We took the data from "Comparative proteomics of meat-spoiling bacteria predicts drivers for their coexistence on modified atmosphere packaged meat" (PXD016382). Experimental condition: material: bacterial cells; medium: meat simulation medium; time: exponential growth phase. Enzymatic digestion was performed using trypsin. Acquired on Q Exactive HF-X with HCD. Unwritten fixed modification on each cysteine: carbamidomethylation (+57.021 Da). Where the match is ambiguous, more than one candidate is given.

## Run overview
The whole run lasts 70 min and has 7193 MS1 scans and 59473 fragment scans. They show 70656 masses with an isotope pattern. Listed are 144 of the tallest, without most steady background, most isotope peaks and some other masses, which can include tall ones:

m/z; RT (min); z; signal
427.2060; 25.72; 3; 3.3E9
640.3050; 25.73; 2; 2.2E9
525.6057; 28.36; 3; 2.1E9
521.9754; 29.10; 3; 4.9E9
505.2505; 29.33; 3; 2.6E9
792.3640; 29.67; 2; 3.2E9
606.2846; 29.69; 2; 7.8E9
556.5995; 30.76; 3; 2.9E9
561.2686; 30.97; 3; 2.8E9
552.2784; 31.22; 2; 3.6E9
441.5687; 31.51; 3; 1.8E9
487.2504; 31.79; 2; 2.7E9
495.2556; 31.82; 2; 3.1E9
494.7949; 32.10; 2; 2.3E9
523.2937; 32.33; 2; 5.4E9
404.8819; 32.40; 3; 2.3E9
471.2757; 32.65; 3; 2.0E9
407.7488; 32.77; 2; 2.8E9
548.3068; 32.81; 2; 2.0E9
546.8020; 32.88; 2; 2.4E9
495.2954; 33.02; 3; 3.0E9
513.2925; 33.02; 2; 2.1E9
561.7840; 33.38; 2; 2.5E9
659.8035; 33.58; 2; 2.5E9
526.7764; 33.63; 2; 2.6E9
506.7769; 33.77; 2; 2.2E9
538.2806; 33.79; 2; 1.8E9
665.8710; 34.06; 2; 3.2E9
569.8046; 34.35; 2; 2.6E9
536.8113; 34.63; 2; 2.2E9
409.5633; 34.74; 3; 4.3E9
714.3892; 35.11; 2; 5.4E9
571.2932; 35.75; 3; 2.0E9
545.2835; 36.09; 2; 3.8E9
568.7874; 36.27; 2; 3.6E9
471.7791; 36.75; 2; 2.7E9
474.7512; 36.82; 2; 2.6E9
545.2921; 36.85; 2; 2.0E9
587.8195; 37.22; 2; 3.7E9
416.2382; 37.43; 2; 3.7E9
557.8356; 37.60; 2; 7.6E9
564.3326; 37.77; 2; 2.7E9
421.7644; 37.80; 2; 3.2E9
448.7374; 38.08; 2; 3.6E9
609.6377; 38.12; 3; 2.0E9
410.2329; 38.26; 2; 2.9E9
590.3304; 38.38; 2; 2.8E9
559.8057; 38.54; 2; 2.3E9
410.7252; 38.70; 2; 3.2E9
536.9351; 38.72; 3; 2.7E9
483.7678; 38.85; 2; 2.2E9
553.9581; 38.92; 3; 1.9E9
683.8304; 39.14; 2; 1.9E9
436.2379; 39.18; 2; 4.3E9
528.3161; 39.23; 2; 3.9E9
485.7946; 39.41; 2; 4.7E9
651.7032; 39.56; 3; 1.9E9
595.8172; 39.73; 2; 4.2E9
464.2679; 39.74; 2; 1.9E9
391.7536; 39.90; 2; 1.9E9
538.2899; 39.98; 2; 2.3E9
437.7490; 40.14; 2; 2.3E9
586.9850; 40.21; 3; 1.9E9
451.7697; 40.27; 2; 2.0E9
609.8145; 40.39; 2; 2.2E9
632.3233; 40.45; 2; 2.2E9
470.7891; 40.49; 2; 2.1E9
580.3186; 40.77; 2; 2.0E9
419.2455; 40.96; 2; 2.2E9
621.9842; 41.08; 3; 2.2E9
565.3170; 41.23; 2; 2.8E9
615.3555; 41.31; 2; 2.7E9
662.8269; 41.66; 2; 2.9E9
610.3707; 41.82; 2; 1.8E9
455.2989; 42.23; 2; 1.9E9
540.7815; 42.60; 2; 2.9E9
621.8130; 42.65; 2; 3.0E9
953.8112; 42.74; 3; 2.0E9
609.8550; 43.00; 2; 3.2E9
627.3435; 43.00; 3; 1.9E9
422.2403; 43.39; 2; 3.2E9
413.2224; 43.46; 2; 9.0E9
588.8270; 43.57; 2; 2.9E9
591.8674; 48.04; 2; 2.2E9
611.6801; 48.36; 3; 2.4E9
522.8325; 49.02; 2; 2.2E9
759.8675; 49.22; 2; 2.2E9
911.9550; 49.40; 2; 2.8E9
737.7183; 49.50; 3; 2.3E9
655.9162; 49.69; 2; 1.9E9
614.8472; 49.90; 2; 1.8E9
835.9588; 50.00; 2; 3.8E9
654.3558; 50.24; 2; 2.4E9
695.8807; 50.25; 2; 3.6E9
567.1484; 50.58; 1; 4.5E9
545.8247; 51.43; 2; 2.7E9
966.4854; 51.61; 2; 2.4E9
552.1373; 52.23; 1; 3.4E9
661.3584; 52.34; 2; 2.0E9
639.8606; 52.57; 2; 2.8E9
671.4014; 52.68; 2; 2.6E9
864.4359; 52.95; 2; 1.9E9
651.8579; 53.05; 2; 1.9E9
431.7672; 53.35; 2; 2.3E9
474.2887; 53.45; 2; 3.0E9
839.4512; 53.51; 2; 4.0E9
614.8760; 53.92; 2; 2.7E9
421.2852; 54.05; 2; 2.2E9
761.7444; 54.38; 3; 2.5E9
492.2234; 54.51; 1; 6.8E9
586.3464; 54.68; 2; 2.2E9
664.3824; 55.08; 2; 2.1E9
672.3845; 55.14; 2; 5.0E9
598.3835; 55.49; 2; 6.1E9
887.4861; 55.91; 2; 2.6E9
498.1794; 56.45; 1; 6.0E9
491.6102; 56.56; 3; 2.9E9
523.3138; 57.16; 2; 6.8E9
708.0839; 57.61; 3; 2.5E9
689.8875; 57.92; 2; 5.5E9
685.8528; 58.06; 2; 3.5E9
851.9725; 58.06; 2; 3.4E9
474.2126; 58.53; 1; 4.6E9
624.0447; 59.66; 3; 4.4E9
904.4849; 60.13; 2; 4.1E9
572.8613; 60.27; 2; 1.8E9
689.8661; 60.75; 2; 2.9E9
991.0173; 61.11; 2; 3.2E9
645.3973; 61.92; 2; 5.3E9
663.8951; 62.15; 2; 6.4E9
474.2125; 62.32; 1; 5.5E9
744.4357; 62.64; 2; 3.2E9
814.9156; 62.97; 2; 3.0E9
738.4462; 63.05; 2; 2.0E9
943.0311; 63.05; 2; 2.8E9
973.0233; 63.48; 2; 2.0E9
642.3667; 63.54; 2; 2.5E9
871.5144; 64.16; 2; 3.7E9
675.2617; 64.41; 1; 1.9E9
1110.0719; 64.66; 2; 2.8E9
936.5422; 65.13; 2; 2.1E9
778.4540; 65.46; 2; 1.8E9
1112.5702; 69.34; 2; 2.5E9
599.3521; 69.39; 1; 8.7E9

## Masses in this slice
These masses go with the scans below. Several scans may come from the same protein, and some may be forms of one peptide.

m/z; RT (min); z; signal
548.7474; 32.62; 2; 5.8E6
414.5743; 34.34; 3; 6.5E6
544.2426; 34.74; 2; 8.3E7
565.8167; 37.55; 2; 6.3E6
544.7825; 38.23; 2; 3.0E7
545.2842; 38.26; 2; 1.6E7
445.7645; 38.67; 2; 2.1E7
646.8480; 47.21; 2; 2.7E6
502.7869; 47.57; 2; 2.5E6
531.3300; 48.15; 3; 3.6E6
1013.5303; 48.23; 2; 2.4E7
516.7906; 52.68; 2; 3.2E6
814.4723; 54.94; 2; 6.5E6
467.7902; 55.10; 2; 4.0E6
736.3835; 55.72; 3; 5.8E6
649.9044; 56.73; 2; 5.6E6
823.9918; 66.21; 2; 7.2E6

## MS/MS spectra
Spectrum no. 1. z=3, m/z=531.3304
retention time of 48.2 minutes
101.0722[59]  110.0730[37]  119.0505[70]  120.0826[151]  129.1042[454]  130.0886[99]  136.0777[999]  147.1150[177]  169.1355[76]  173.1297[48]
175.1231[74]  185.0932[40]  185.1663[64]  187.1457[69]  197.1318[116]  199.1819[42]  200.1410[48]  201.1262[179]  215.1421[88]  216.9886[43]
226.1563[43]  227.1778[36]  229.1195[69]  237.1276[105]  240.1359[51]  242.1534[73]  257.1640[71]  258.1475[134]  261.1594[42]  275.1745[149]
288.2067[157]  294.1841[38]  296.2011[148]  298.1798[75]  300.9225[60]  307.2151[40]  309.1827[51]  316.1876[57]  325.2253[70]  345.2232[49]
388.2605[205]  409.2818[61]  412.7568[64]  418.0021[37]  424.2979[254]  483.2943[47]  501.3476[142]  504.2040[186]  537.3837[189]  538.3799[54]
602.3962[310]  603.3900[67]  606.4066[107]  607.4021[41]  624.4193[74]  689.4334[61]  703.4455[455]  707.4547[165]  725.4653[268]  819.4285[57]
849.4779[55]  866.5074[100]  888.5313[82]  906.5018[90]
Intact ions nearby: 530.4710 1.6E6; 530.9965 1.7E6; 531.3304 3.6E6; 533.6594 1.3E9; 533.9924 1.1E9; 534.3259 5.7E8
Candidate sequences:
1. KPVVISTYTTLLQK isolated at M+1 (confidence 0.99)
Protein: 3'-5' exonuclease DinG (dinG, A0A7Z8CY97)
Matched peaks:
147.1150 → y1
275.1745 → y2
388.2605 → y3
501.3476 → y4
602.3962 → y5
703.4455 → y6
866.5074 → y7
226.1563 → b2
325.2253 → b3
424.2979 → b4
537.3837 → b5
624.4193 → b6
725.4653 → b7
888.5313 → b8
129.1042 → y1-H2O
130.0886 → y1-NH3
257.1640 → y2-H2O
258.1475 → y2-NH3
849.4779 → y7-NH3
307.2151 → b3-H2O
606.4066 → b6-H2O
707.4547 → b7-H2O
169.1355 → int PV-CO
173.1297 → int IS-CO
187.1457 → int TL-CO
197.1318 → int PV
199.1819 → int LL-CO
201.1262 → int IS
215.1421 → int TL
227.1778 → int LL
242.1534 → int LQ
296.2011 → int PVV
101.0722 → immonium Q
136.0777 → immonium Y

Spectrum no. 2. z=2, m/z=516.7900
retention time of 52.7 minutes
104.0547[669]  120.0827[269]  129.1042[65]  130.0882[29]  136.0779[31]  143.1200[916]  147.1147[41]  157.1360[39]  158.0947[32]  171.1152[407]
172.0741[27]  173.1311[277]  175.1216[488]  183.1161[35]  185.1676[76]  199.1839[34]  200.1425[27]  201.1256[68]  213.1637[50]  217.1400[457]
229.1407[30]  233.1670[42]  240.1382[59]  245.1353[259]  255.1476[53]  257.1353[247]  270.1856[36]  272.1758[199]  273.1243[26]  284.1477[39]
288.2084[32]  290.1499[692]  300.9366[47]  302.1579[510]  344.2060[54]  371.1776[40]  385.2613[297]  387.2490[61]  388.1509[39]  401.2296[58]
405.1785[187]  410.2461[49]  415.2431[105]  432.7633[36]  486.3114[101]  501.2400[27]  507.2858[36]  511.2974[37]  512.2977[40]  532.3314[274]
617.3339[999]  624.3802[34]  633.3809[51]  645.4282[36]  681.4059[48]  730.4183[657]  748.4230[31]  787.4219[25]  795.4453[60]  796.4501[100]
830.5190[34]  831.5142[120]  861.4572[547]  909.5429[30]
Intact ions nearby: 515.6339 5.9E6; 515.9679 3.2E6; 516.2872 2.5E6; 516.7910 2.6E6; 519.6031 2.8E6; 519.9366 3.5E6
Candidate sequences:
1. GIMLVLDDR isolated at M+1 (confidence 0.99)
Protein: 3'-5' exonuclease DinG (dinG, A0A7Z8CY97)
Matched peaks:
175.1216 → y1
290.1499 → y2
405.1785 → y3
617.3339 → y5
730.4183 → y6
861.4572 → y7
171.1152 → b2
302.1579 → b3
415.2431 → b4
158.0947 → y1-NH3
273.1243 → y2-NH3
388.1509 → y3-NH3
501.2400 → y4-NH3
284.1477 → b3-H2O
143.1200 → a2
387.2490 → a4
507.2858 → precursor-H2O^2+
185.1676 → int LV-CO
213.1637 → int LV
217.1400 → int IM-CO
245.1353 → int IM
344.2060 → int MLV
104.0547 → immonium M

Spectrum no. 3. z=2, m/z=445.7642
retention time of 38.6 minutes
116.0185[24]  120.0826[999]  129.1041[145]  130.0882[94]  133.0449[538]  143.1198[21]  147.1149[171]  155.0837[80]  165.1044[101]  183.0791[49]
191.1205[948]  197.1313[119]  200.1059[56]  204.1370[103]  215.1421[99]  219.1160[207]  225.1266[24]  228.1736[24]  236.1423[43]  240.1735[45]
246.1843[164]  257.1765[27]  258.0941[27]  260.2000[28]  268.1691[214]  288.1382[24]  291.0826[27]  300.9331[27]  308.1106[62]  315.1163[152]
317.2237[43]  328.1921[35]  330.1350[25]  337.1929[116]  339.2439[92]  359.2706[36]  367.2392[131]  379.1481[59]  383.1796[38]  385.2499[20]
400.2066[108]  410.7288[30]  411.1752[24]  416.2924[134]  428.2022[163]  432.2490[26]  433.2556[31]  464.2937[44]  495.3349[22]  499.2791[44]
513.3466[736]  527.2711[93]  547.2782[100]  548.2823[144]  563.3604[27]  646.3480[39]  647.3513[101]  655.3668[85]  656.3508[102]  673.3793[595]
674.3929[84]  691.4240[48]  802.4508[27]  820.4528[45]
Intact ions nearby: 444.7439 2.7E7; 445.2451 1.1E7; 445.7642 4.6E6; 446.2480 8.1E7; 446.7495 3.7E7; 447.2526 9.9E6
Candidate sequences:
1. AQQVGFLK (confidence 0.99)
Protein: Uncharacterized protein (CKN69_09490, A0A7Z8CX00)
Matched peaks:
147.1149 → y1
260.2000 → y2
464.2937 → y4
563.3604 → y5
691.4240 → y6
200.1059 → b2
129.1041 → y1-H2O
130.0882 → y1-NH3
674.3929 → y6-NH3
802.4508 → y7-NH3
183.0791 → b2-NH3
120.0826 → immonium F

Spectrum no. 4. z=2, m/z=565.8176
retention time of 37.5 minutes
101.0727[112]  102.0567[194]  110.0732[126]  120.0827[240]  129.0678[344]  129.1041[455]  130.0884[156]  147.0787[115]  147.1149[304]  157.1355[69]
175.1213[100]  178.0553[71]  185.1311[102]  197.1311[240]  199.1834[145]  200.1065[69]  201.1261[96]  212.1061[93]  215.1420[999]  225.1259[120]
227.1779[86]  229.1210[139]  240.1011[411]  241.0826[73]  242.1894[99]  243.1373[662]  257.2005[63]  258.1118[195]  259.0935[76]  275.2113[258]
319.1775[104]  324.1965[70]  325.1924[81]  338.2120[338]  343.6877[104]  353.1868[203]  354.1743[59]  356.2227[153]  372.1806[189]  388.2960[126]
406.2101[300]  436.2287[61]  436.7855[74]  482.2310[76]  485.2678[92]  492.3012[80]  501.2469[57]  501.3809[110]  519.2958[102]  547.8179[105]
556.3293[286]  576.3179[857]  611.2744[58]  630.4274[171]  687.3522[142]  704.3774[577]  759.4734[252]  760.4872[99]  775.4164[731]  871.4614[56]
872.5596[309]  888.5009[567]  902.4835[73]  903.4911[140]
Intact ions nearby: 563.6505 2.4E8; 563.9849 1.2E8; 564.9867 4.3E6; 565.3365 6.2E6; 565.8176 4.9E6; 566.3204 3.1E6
Candidate sequences:
1. EILAQGISGSR (confidence 0.99)
Protein: 3'-5' exonuclease DinG (dinG, A0A7Z8CY97)
Matched peaks:
175.1213 → y1
319.1775 → y3
406.2101 → y4
519.2958 → y5
576.3179 → y6
704.3774 → y7
775.4164 → y8
888.5009 → y9
243.1373 → b2
356.2227 → b3
687.3522 → y7-NH3
343.6877 → y7-H2O^2+
225.1259 → b2-H2O
338.2120 → b3-H2O
102.0567 → a1
215.1420 → a2
157.1355 → int LA-CO
185.1311 → int LA
199.1834 → int IL-CO
200.1065 → int AQ
201.1261 → int IS
227.1779 → int IL
101.0727 → immonium Q
Further peaks fit a co-eluting peptide: EQLEEIIKK, 2+, precursor 565.33. Ions: y1 147.1149, b2 258.1118, y2 275.2113, y3 388.2960, y4 501.3809, y5 630.4274, y6 759.4734, y7 872.5596

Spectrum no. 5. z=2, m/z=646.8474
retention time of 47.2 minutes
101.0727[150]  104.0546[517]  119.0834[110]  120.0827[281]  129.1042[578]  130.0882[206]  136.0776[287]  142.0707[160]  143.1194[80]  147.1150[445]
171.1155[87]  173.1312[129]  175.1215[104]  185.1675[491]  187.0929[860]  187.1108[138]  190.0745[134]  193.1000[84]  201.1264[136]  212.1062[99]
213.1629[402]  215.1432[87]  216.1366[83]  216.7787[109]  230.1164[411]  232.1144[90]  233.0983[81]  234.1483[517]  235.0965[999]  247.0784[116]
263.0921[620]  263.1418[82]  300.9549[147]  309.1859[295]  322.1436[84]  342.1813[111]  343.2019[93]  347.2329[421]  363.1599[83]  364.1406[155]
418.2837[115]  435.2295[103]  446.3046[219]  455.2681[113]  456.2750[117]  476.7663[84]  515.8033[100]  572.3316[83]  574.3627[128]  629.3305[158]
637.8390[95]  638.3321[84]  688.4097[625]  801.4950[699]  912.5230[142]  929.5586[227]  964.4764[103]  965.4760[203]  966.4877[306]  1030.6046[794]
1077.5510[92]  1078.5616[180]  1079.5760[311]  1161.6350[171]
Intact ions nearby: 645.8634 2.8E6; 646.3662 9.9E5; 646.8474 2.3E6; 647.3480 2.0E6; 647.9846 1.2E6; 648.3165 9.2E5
Candidate sequences:
1. MMTQLNQVLSK (confidence 0.99)
Protein: Uncharacterized protein (CKN69_12830, A0A7Z8G4H0)
Matched peaks:
147.1150 → y1
234.1483 → y2
347.2329 → y3
446.3046 → y4
574.3627 → y5
688.4097 → y6
801.4950 → y7
929.5586 → y8
1030.6046 → y9
515.8033 → y9^2+
1161.6350 → y10
263.0921 → b2
364.1406 → b3
129.1042 → y1-H2O
130.0882 → y1-NH3
216.1366 → y2-H2O
912.5230 → y8-NH3
456.2750 → y8-H2O^2+
235.0965 → a2
637.8390 → precursor-H2O^2+
638.3321 → precursor-NH3^2+
173.1312 → int LS-CO
185.1675 → int VL-CO
201.1264 → int LS
212.1062 → int TQ-H2O
213.1629 → int VL
230.1164 → int TQ
233.0983 → int MT
342.1813 → int NQV
343.2019 → int TQL
455.2681 → int LNQV
101.0727 → immonium Q
104.0546 → immonium M

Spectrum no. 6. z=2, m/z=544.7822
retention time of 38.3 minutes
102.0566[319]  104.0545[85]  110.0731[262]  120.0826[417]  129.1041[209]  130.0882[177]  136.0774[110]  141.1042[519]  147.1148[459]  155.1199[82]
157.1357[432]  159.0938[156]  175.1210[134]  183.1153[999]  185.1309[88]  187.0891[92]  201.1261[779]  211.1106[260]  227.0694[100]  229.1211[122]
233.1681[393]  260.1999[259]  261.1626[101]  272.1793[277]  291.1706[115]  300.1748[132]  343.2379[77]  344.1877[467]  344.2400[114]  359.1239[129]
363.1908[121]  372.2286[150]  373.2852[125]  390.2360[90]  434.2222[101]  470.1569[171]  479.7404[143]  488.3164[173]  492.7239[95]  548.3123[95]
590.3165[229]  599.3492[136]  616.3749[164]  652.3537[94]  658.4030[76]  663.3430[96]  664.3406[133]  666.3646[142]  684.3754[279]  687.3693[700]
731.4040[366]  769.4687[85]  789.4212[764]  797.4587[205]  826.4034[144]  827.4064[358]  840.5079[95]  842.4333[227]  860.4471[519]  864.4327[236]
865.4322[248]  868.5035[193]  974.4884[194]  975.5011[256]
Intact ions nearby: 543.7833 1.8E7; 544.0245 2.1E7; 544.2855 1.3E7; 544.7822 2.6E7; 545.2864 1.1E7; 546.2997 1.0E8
Candidate sequences:
1. EVEDQDLLK (confidence 0.90)
Protein: Uncharacterized protein (CKN69_09490, A0A7Z8CX00)
Matched peaks:
147.1148 → y1
260.1999 → y2
373.2852 → y3
488.3164 → y4
616.3749 → y5
731.4040 → y6
860.4471 → y7
229.1211 → b2
129.1041 → y1-H2O
130.0882 → y1-NH3
599.3492 → y5-NH3
300.1748 → y5-NH3^2+
842.4333 → y7-H2O
211.1106 → b2-H2O
102.0566 → a1
201.1261 → a2
359.1239 → int DQD

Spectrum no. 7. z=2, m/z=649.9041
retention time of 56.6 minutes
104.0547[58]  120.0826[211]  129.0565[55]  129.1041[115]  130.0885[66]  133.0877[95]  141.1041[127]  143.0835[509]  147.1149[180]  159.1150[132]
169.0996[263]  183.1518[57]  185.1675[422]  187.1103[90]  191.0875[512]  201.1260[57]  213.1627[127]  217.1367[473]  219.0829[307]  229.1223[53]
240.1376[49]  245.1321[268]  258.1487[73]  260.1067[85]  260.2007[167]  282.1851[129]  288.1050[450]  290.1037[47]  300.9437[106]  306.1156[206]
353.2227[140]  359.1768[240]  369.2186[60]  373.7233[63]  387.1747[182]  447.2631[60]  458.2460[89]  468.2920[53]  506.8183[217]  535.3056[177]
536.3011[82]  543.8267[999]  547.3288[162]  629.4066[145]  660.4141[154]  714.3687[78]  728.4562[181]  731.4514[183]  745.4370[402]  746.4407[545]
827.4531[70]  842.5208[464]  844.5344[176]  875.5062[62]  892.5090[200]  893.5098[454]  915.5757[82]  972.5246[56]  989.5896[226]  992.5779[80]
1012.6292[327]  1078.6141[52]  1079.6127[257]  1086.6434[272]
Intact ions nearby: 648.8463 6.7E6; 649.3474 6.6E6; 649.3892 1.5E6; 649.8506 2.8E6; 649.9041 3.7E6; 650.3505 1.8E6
Candidate sequences:
1. LVPFNVNAAILK (confidence 0.99)
Protein: 3'-5' exonuclease DinG (dinG, A0A7Z8CY97)
Matched peaks:
147.1149 → y1
260.2007 → y2
629.4066 → y6
842.5208 → y8
989.5896 → y9
1086.6434 → y10
543.8267 → y10^2+
213.1627 → b2
129.1041 → y1-H2O
130.0885 → y1-NH3
185.1675 → a2
359.1768 → int PFN
458.2460 → int VPFN
120.0826 → immonium F
Further peaks fit a co-eluting peptide: SMSVFPIGTVMK, 2+, precursor 648.85. Ions: b2 219.0829, b3 306.1156, y7 745.4370, y8 892.5090, y10 1078.6141

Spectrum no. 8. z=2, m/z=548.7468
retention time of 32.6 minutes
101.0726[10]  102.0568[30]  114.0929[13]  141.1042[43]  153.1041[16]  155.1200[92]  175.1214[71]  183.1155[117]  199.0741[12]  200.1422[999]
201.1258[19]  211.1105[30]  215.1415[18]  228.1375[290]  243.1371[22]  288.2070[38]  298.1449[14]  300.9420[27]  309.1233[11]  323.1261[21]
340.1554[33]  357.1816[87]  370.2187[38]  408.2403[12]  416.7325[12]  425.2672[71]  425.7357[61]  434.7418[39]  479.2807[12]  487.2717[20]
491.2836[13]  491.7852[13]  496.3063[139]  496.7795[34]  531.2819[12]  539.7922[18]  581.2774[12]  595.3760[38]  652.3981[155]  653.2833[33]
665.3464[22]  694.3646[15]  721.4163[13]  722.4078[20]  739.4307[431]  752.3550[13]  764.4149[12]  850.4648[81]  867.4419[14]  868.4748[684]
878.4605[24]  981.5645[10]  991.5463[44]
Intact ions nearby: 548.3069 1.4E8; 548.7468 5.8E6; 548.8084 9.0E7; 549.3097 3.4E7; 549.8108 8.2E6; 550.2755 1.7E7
Candidate sequences:
1. ESQVTMMDR (confidence 0.90)
Protein: 3'-5' exonuclease DinG (dinG, A0A7Z8CY97)
Matched peaks:
175.1214 → y1
653.2833 → y5
752.3550 → y6
199.0741 → b2-H2O
102.0568 → a1

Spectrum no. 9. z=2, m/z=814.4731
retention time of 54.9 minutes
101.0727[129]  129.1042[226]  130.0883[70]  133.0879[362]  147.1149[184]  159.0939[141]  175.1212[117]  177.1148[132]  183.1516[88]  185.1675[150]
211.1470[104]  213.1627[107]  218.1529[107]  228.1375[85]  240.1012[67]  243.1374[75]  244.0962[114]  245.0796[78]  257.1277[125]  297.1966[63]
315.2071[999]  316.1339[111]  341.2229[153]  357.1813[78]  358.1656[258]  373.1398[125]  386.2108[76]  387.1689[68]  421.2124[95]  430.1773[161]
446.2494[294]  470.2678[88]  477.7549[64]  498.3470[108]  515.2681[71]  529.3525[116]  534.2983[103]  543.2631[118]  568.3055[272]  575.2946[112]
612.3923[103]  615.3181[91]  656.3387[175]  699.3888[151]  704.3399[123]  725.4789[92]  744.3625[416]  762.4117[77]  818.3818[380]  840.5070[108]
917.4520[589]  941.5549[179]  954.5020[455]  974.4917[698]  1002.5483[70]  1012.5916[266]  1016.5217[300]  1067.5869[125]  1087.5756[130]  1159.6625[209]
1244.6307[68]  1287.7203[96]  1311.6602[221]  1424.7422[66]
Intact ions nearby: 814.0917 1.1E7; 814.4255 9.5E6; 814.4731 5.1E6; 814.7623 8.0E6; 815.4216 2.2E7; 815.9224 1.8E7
Candidate sequences:
1. IVQQFATDINPLIR (confidence 0.99)
Protein: 3'-5' exonuclease DinG (dinG, A0A7Z8CY97)
Matched peaks:
175.1212 → y1
498.3470 → y4
612.3923 → y5
725.4789 → y6
840.5070 → y7
941.5549 → y8
1012.5916 → y9
1159.6625 → y10
1287.7203 → y11
213.1627 → b2
341.2229 → b3
699.3888 → y12-H2O^2+
185.1675 → a2
101.0727 → immonium Q
Further peaks fit a co-eluting peptide: KQETQEPLLEDLVVNEEMPAK, 3+, precursor 814.09. Ions: y1 147.1149, y2 218.1529, y3 315.2071, b3 386.2108, y4 446.2494, y5 575.2946, b5 615.3181, y6 704.3399, b6 744.3625, y7 818.3818, y8 917.4520, b8 954.5020, y9 1016.5217, b9 1067.5869, y11 1244.6307, b11 1311.6602, b12 1424.7422

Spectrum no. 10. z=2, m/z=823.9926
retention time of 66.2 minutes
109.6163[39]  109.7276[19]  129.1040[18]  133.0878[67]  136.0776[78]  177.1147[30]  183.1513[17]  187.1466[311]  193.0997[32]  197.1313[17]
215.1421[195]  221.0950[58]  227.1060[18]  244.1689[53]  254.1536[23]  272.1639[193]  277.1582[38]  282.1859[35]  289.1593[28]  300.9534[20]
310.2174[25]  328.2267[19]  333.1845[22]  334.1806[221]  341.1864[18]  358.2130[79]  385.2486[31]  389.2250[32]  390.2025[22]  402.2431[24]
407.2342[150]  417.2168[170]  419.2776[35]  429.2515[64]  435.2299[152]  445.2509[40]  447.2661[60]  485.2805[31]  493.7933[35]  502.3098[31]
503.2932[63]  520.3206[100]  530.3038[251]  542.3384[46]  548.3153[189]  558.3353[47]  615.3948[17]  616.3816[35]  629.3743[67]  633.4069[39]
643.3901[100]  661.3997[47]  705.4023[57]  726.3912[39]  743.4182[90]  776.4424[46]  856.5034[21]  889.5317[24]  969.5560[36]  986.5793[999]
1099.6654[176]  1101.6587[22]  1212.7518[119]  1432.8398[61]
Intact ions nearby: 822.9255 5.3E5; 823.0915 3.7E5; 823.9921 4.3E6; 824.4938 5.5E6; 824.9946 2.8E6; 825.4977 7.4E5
Candidate sequences:
1. TLGYLIPLAYLANPK (confidence 0.99)
Protein: 3'-5' exonuclease DinG (dinG, A0A7Z8CY97)
Matched peaks:
244.1689 → y2
358.2130 → y3
429.2515 → y4
542.3384 → y5
705.4023 → y6
776.4424 → y7
889.5317 → y8
986.5793 → y9
493.7933 → y9^2+
1099.6654 → y10
1212.7518 → y11
1432.8398 → y13
215.1421 → b2
272.1639 → b3
435.2299 → b4
548.3153 → b5
661.3997 → b6
129.1040 → y1-H2O
341.1864 → y3-NH3
969.5560 → y9-NH3
485.2805 → y9-NH3^2+
197.1313 → b2-H2O
254.1536 → b3-H2O
417.2168 → b4-H2O
530.3038 → b5-H2O
643.3901 → b6-H2O
187.1466 → a2
407.2342 → a4
520.3206 → a5
633.4069 → a6
193.0997 → int GY-CO
221.0950 → int GY
277.1582 → int YL
282.1859 → int PLA
334.1806 → int LGY
445.2509 → int PLAY
447.2661 → int LGYL
558.3353 → int PLAYL
629.3743 → int PLAYLA
136.0776 → immonium Y

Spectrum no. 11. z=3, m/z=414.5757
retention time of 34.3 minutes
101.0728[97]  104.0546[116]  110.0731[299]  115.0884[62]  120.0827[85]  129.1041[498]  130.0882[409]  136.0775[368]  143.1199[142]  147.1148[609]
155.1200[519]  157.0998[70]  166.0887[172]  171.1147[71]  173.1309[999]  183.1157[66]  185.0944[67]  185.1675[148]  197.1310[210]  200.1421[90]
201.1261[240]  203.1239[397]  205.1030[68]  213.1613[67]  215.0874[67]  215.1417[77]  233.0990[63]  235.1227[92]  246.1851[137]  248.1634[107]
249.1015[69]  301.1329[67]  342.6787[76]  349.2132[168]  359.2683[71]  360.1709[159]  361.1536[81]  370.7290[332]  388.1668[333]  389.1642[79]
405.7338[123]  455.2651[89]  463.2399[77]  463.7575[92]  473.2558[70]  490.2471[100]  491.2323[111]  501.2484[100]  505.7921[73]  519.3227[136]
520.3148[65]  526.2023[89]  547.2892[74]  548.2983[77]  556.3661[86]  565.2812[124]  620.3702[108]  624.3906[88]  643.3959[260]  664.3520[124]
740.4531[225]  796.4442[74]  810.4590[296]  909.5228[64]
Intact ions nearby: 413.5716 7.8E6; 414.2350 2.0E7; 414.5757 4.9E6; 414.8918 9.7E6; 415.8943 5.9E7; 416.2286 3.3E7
Candidate sequences:
1. QIEHLTGITTK isolated at M+1 (confidence 0.99)
Protein: 3'-5' exonuclease DinG (dinG, A0A7Z8CY97)
Matched peaks:
147.1148 → y1
248.1634 → y2
349.2132 → y3
519.3227 → y5
620.3702 → y6
129.1041 → y1-H2O
130.0882 → y1-NH3
490.2471 → b4-H2O
491.2323 → b4-NH3
101.0728 → a1
110.0731 → immonium H

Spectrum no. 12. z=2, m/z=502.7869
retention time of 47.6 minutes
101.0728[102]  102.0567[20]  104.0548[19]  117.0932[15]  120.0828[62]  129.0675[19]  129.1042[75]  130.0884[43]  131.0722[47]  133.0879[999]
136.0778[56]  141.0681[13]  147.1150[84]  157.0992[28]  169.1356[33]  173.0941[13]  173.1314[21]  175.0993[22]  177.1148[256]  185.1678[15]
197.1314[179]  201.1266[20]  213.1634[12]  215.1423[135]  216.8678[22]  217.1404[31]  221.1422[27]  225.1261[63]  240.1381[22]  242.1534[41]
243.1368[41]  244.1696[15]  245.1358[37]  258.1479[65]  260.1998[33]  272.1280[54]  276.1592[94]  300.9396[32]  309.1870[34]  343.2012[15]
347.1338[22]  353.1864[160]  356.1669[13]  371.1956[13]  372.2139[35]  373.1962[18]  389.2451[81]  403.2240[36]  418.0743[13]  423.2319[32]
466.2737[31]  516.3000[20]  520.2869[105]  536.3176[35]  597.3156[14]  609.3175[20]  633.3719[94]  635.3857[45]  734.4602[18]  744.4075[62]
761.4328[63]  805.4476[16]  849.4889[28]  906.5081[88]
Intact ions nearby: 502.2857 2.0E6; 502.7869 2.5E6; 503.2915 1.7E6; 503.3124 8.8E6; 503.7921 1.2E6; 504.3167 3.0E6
Candidate sequences:
1. ELQLMIEK isolated at M+1 (confidence 0.99)
Protein: Aromatic acid exporter family protein (MX635_03485, A0AAW8RAS9)
Matched peaks:
147.1150 → y1
276.1592 → y2
389.2451 → y3
520.2869 → y4
633.3719 → y5
761.4328 → y6
243.1368 → b2
371.1956 → b3
129.1042 → y1-H2O
130.0884 → y1-NH3
258.1479 → y2-H2O
372.2139 → y3-NH3
744.4075 → y6-NH3
225.1261 → b2-H2O
353.1864 → b3-H2O
466.2737 → b4-H2O
597.3156 → b5-H2O
102.0567 → a1
215.1423 → a2
343.2012 → a3
373.1962 → int QLM
101.0728 → immonium Q
104.0548 → immonium M

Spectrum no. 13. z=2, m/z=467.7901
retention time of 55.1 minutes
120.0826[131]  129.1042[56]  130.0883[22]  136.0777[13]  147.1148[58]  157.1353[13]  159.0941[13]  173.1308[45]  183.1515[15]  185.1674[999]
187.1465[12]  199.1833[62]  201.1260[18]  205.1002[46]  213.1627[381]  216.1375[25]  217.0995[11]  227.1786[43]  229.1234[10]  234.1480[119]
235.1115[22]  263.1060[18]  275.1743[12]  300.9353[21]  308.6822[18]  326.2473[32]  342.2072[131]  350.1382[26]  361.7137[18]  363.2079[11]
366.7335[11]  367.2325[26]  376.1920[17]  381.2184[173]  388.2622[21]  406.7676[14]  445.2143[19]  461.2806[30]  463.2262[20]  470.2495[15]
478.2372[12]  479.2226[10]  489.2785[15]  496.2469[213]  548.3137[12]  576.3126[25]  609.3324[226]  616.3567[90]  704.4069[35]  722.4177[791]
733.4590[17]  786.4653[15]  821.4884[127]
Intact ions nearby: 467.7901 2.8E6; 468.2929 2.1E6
Candidate sequences:
1. LVLLDFSK (confidence 0.99)
Protein: Aromatic acid exporter family protein (MX635_03485, A0AAW8RAS9)
Matched peaks:
147.1148 → y1
234.1480 → y2
381.2184 → y3
496.2469 → y4
609.3324 → y5
722.4177 → y6
361.7137 → y6^2+
821.4884 → y7
213.1627 → b2
326.2473 → b3
129.1042 → y1-H2O
130.0883 → y1-NH3
216.1375 → y2-H2O
363.2079 → y3-H2O
478.2372 → y4-H2O
479.2226 → y4-NH3
704.4069 → y6-H2O
185.1674 → a2
199.1833 → int LL-CO
201.1260 → int LD-CO
217.0995 → int FS-H2O
227.1786 → int LL
229.1234 → int LD
235.1115 → int FS
263.1060 → int DF
342.2072 → int LLD
350.1382 → int DFS
376.1920 → int LDF
463.2262 → int LDFS
489.2785 → int LLDF
120.0826 → immonium F

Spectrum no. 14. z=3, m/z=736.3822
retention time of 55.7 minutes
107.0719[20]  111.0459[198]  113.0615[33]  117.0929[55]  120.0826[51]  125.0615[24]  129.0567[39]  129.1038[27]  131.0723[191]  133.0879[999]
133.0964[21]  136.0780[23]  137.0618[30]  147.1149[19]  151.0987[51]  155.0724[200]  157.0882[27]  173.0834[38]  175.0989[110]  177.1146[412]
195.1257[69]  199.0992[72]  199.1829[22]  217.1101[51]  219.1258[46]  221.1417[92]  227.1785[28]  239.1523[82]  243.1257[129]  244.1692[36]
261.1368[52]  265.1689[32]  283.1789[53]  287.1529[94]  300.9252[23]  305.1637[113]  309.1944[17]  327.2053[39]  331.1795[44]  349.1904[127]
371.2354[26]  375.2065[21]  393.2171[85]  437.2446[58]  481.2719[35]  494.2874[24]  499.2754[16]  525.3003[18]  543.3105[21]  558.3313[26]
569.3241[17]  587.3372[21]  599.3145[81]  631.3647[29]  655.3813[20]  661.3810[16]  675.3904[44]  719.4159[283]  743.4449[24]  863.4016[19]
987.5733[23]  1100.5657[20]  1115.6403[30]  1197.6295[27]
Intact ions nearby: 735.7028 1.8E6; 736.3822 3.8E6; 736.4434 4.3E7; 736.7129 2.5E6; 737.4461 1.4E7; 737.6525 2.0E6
Candidate sequences:
1. YHYLETLGENPFSVEALPK (confidence 0.60)
Protein: 3'-5' exonuclease DinG (dinG, A0A7Z8CY97), if the peptide is right
Matched peaks:
147.1149 → y1
244.1692 → y2
494.2874 → y9^2+
129.1038 → y1-H2O
437.2446 → y8-NH3^2+
120.0826 → immonium F
136.0780 → immonium Y

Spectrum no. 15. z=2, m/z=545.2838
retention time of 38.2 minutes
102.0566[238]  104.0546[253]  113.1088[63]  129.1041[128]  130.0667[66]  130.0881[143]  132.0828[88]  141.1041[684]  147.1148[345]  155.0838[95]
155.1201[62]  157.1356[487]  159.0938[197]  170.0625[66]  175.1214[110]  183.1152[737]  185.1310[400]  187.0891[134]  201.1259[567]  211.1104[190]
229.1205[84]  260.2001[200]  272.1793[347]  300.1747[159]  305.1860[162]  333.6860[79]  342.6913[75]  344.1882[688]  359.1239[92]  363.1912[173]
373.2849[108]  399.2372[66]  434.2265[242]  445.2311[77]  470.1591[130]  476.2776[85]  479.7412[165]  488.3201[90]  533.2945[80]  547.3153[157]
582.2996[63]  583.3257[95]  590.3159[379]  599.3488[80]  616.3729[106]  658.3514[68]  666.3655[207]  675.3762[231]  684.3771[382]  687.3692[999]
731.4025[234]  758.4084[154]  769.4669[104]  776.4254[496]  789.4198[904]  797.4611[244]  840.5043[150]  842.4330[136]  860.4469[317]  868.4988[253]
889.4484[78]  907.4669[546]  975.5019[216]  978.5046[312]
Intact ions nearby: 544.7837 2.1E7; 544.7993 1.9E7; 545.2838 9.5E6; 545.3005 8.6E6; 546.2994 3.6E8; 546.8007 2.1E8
Candidate sequences:
1. EVEDQDLLK isolated at M+1 (confidence 0.99)
Protein: Uncharacterized protein (CKN69_09490, A0A7Z8CX00)
Matched peaks:
147.1148 → y1
260.2001 → y2
373.2849 → y3
616.3729 → y5
731.4025 → y6
860.4469 → y7
229.1205 → b2
129.1041 → y1-H2O
130.0881 → y1-NH3
599.3488 → y5-NH3
300.1747 → y5-NH3^2+
842.4330 → y7-H2O
211.1104 → b2-H2O
102.0566 → a1
201.1259 → a2

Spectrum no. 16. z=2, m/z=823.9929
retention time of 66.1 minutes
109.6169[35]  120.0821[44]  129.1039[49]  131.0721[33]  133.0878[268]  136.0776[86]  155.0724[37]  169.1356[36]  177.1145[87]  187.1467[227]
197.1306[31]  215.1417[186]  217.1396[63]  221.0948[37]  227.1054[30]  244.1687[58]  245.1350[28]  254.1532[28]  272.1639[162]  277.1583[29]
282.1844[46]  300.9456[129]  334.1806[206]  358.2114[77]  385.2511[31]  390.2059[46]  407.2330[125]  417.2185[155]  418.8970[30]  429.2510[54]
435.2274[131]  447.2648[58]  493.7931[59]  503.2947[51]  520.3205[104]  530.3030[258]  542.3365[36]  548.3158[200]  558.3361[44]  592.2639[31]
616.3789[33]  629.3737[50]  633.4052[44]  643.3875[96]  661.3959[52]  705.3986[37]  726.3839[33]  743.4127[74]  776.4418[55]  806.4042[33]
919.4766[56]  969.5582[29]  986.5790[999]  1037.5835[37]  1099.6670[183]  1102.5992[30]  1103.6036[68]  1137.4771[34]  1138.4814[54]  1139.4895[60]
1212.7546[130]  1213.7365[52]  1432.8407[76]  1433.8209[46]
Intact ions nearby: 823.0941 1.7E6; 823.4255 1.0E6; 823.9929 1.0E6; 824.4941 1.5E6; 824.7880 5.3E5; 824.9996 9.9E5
Same precursor as scan 10 and at about the same time. Recurring here: scan 10's y5, y6, y7, y9, y9^2+, y10, y11 and y13.
Candidate sequences:
1. TLGYLIPLAYLANPK (confidence 0.99)
Protein: 3'-5' exonuclease DinG (dinG, A0A7Z8CY97)
Matched peaks:
244.1687 → y2
358.2114 → y3
429.2510 → y4
542.3365 → y5
705.3986 → y6
776.4418 → y7
986.5790 → y9
493.7931 → y9^2+
1099.6670 → y10
1212.7546 → y11
1432.8407 → y13
215.1417 → b2
272.1639 → b3
435.2274 → b4
548.3158 → b5
661.3959 → b6
129.1039 → y1-H2O
969.5582 → y9-NH3
197.1306 → b2-H2O
254.1532 → b3-H2O
417.2185 → b4-H2O
530.3030 → b5-H2O
643.3875 → b6-H2O
187.1467 → a2
407.2330 → a4
520.3205 → a5
633.4052 → a6
221.0948 → int GY
277.1583 → int YL
282.1844 → int PLA
334.1806 → int LGY
447.2648 → int LGYL
558.3361 → int PLAYL
629.3737 → int PLAYLA
136.0776 → immonium Y

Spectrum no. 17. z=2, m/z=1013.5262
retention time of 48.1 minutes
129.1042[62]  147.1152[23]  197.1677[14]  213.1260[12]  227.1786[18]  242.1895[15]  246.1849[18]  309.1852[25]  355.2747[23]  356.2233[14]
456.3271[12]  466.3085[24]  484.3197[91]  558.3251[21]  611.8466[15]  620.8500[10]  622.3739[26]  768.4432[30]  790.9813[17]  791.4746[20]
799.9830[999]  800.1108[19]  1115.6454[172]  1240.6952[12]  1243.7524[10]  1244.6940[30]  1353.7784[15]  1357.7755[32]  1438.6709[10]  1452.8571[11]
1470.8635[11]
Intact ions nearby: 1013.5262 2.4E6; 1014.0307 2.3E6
Candidate sequences: no confident match

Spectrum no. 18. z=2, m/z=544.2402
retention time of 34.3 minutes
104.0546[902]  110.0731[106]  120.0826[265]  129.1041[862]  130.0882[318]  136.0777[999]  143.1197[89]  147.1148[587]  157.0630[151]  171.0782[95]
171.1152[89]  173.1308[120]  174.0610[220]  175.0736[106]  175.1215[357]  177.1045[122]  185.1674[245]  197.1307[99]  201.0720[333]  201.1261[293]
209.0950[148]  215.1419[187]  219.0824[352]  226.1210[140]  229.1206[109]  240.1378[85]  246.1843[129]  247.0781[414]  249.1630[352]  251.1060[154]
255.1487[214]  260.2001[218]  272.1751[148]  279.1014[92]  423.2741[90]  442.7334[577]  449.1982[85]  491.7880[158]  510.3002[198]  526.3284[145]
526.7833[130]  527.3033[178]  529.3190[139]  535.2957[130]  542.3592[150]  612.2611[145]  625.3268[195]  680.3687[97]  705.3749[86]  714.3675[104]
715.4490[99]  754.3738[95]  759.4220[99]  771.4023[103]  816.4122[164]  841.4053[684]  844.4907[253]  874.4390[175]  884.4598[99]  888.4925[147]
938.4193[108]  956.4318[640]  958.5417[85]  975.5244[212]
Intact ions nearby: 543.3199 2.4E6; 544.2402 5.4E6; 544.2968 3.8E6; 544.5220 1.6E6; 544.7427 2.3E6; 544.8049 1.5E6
Candidate sequences:
1. MDSEDSYLK (confidence 0.99)
Protein: 3'-5' exonuclease DinG (dinG, A0A7Z8CY97)
Matched peaks:
147.1148 → y1
260.2001 → y2
510.3002 → y4
625.3268 → y5
754.3738 → y6
841.4053 → y7
956.4318 → y8
247.0781 → b2
129.1041 → y1-H2O
130.0882 → y1-NH3
938.4193 → y8-H2O
219.0824 → a2
104.0546 → immonium M
136.0777 → immonium Y

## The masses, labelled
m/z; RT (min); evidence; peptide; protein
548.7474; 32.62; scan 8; ESQVTMMDR; dinG
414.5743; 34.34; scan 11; QIEHLTGITTK isolated at M+1; dinG
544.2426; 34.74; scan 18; MDSEDSYLK; dinG
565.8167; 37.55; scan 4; EILAQGISGSR; dinG
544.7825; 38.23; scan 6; EVEDQDLLK; Uncharacterized protein (A0A7Z8CX00)
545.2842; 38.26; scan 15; EVEDQDLLK isolated at M+1; Uncharacterized protein (A0A7Z8CX00)
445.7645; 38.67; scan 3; AQQVGFLK; Uncharacterized protein (A0A7Z8CX00)
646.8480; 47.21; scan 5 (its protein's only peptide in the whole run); MMTQLNQVLSK; Uncharacterized protein (A0A7Z8G4H0) (rests on one peptide)
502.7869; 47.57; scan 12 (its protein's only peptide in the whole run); ELQLMIEK isolated at M+1; Aromatic acid exporter family protein (A0AAW8RAS9) (rests on one peptide)
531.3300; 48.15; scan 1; KPVVISTYTTLLQK isolated at M+1; dinG
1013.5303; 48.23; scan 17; unknown; -
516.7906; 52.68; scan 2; GIMLVLDDR isolated at M+1; dinG
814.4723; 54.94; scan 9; IVQQFATDINPLIR; dinG
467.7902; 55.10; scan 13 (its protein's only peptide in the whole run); LVLLDFSK; Aromatic acid exporter family protein (A0AAW8RAS9) (rests on one peptide)
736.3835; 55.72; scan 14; YHYLETLGENPFSVEALPK (uncertain); dinG, if the peptide is right
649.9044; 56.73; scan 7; LVPFNVNAAILK; dinG
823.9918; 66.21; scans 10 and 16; TLGYLIPLAYLANPK; dinG

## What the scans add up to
- Scans 1, 2, 4, 7, 8, 9, 10, 11, 16 and 18: 9 peptides of 3'-5' exonuclease DinG (dinG, A0A7Z8CY97). These scans cover residues 41-54, 58-68, 264-272, 296-324, 337-348, 499-507, 789-799 and 891-899 of its 936 residues. Scan 14 may belong here too.
- Scans 3, 6 and 15: 2 peptides of Uncharacterized protein (CKN69_09490, A0A7Z8CX00). These scans cover residues 77-85 and 134-141 of its 198 residues.
- Scans 12 and 13: 2 peptides of Aromatic acid exporter family protein (MX635_03485, A0AAW8RAS9). These scans cover residues 150-157 and 161-168 of its 326 residues.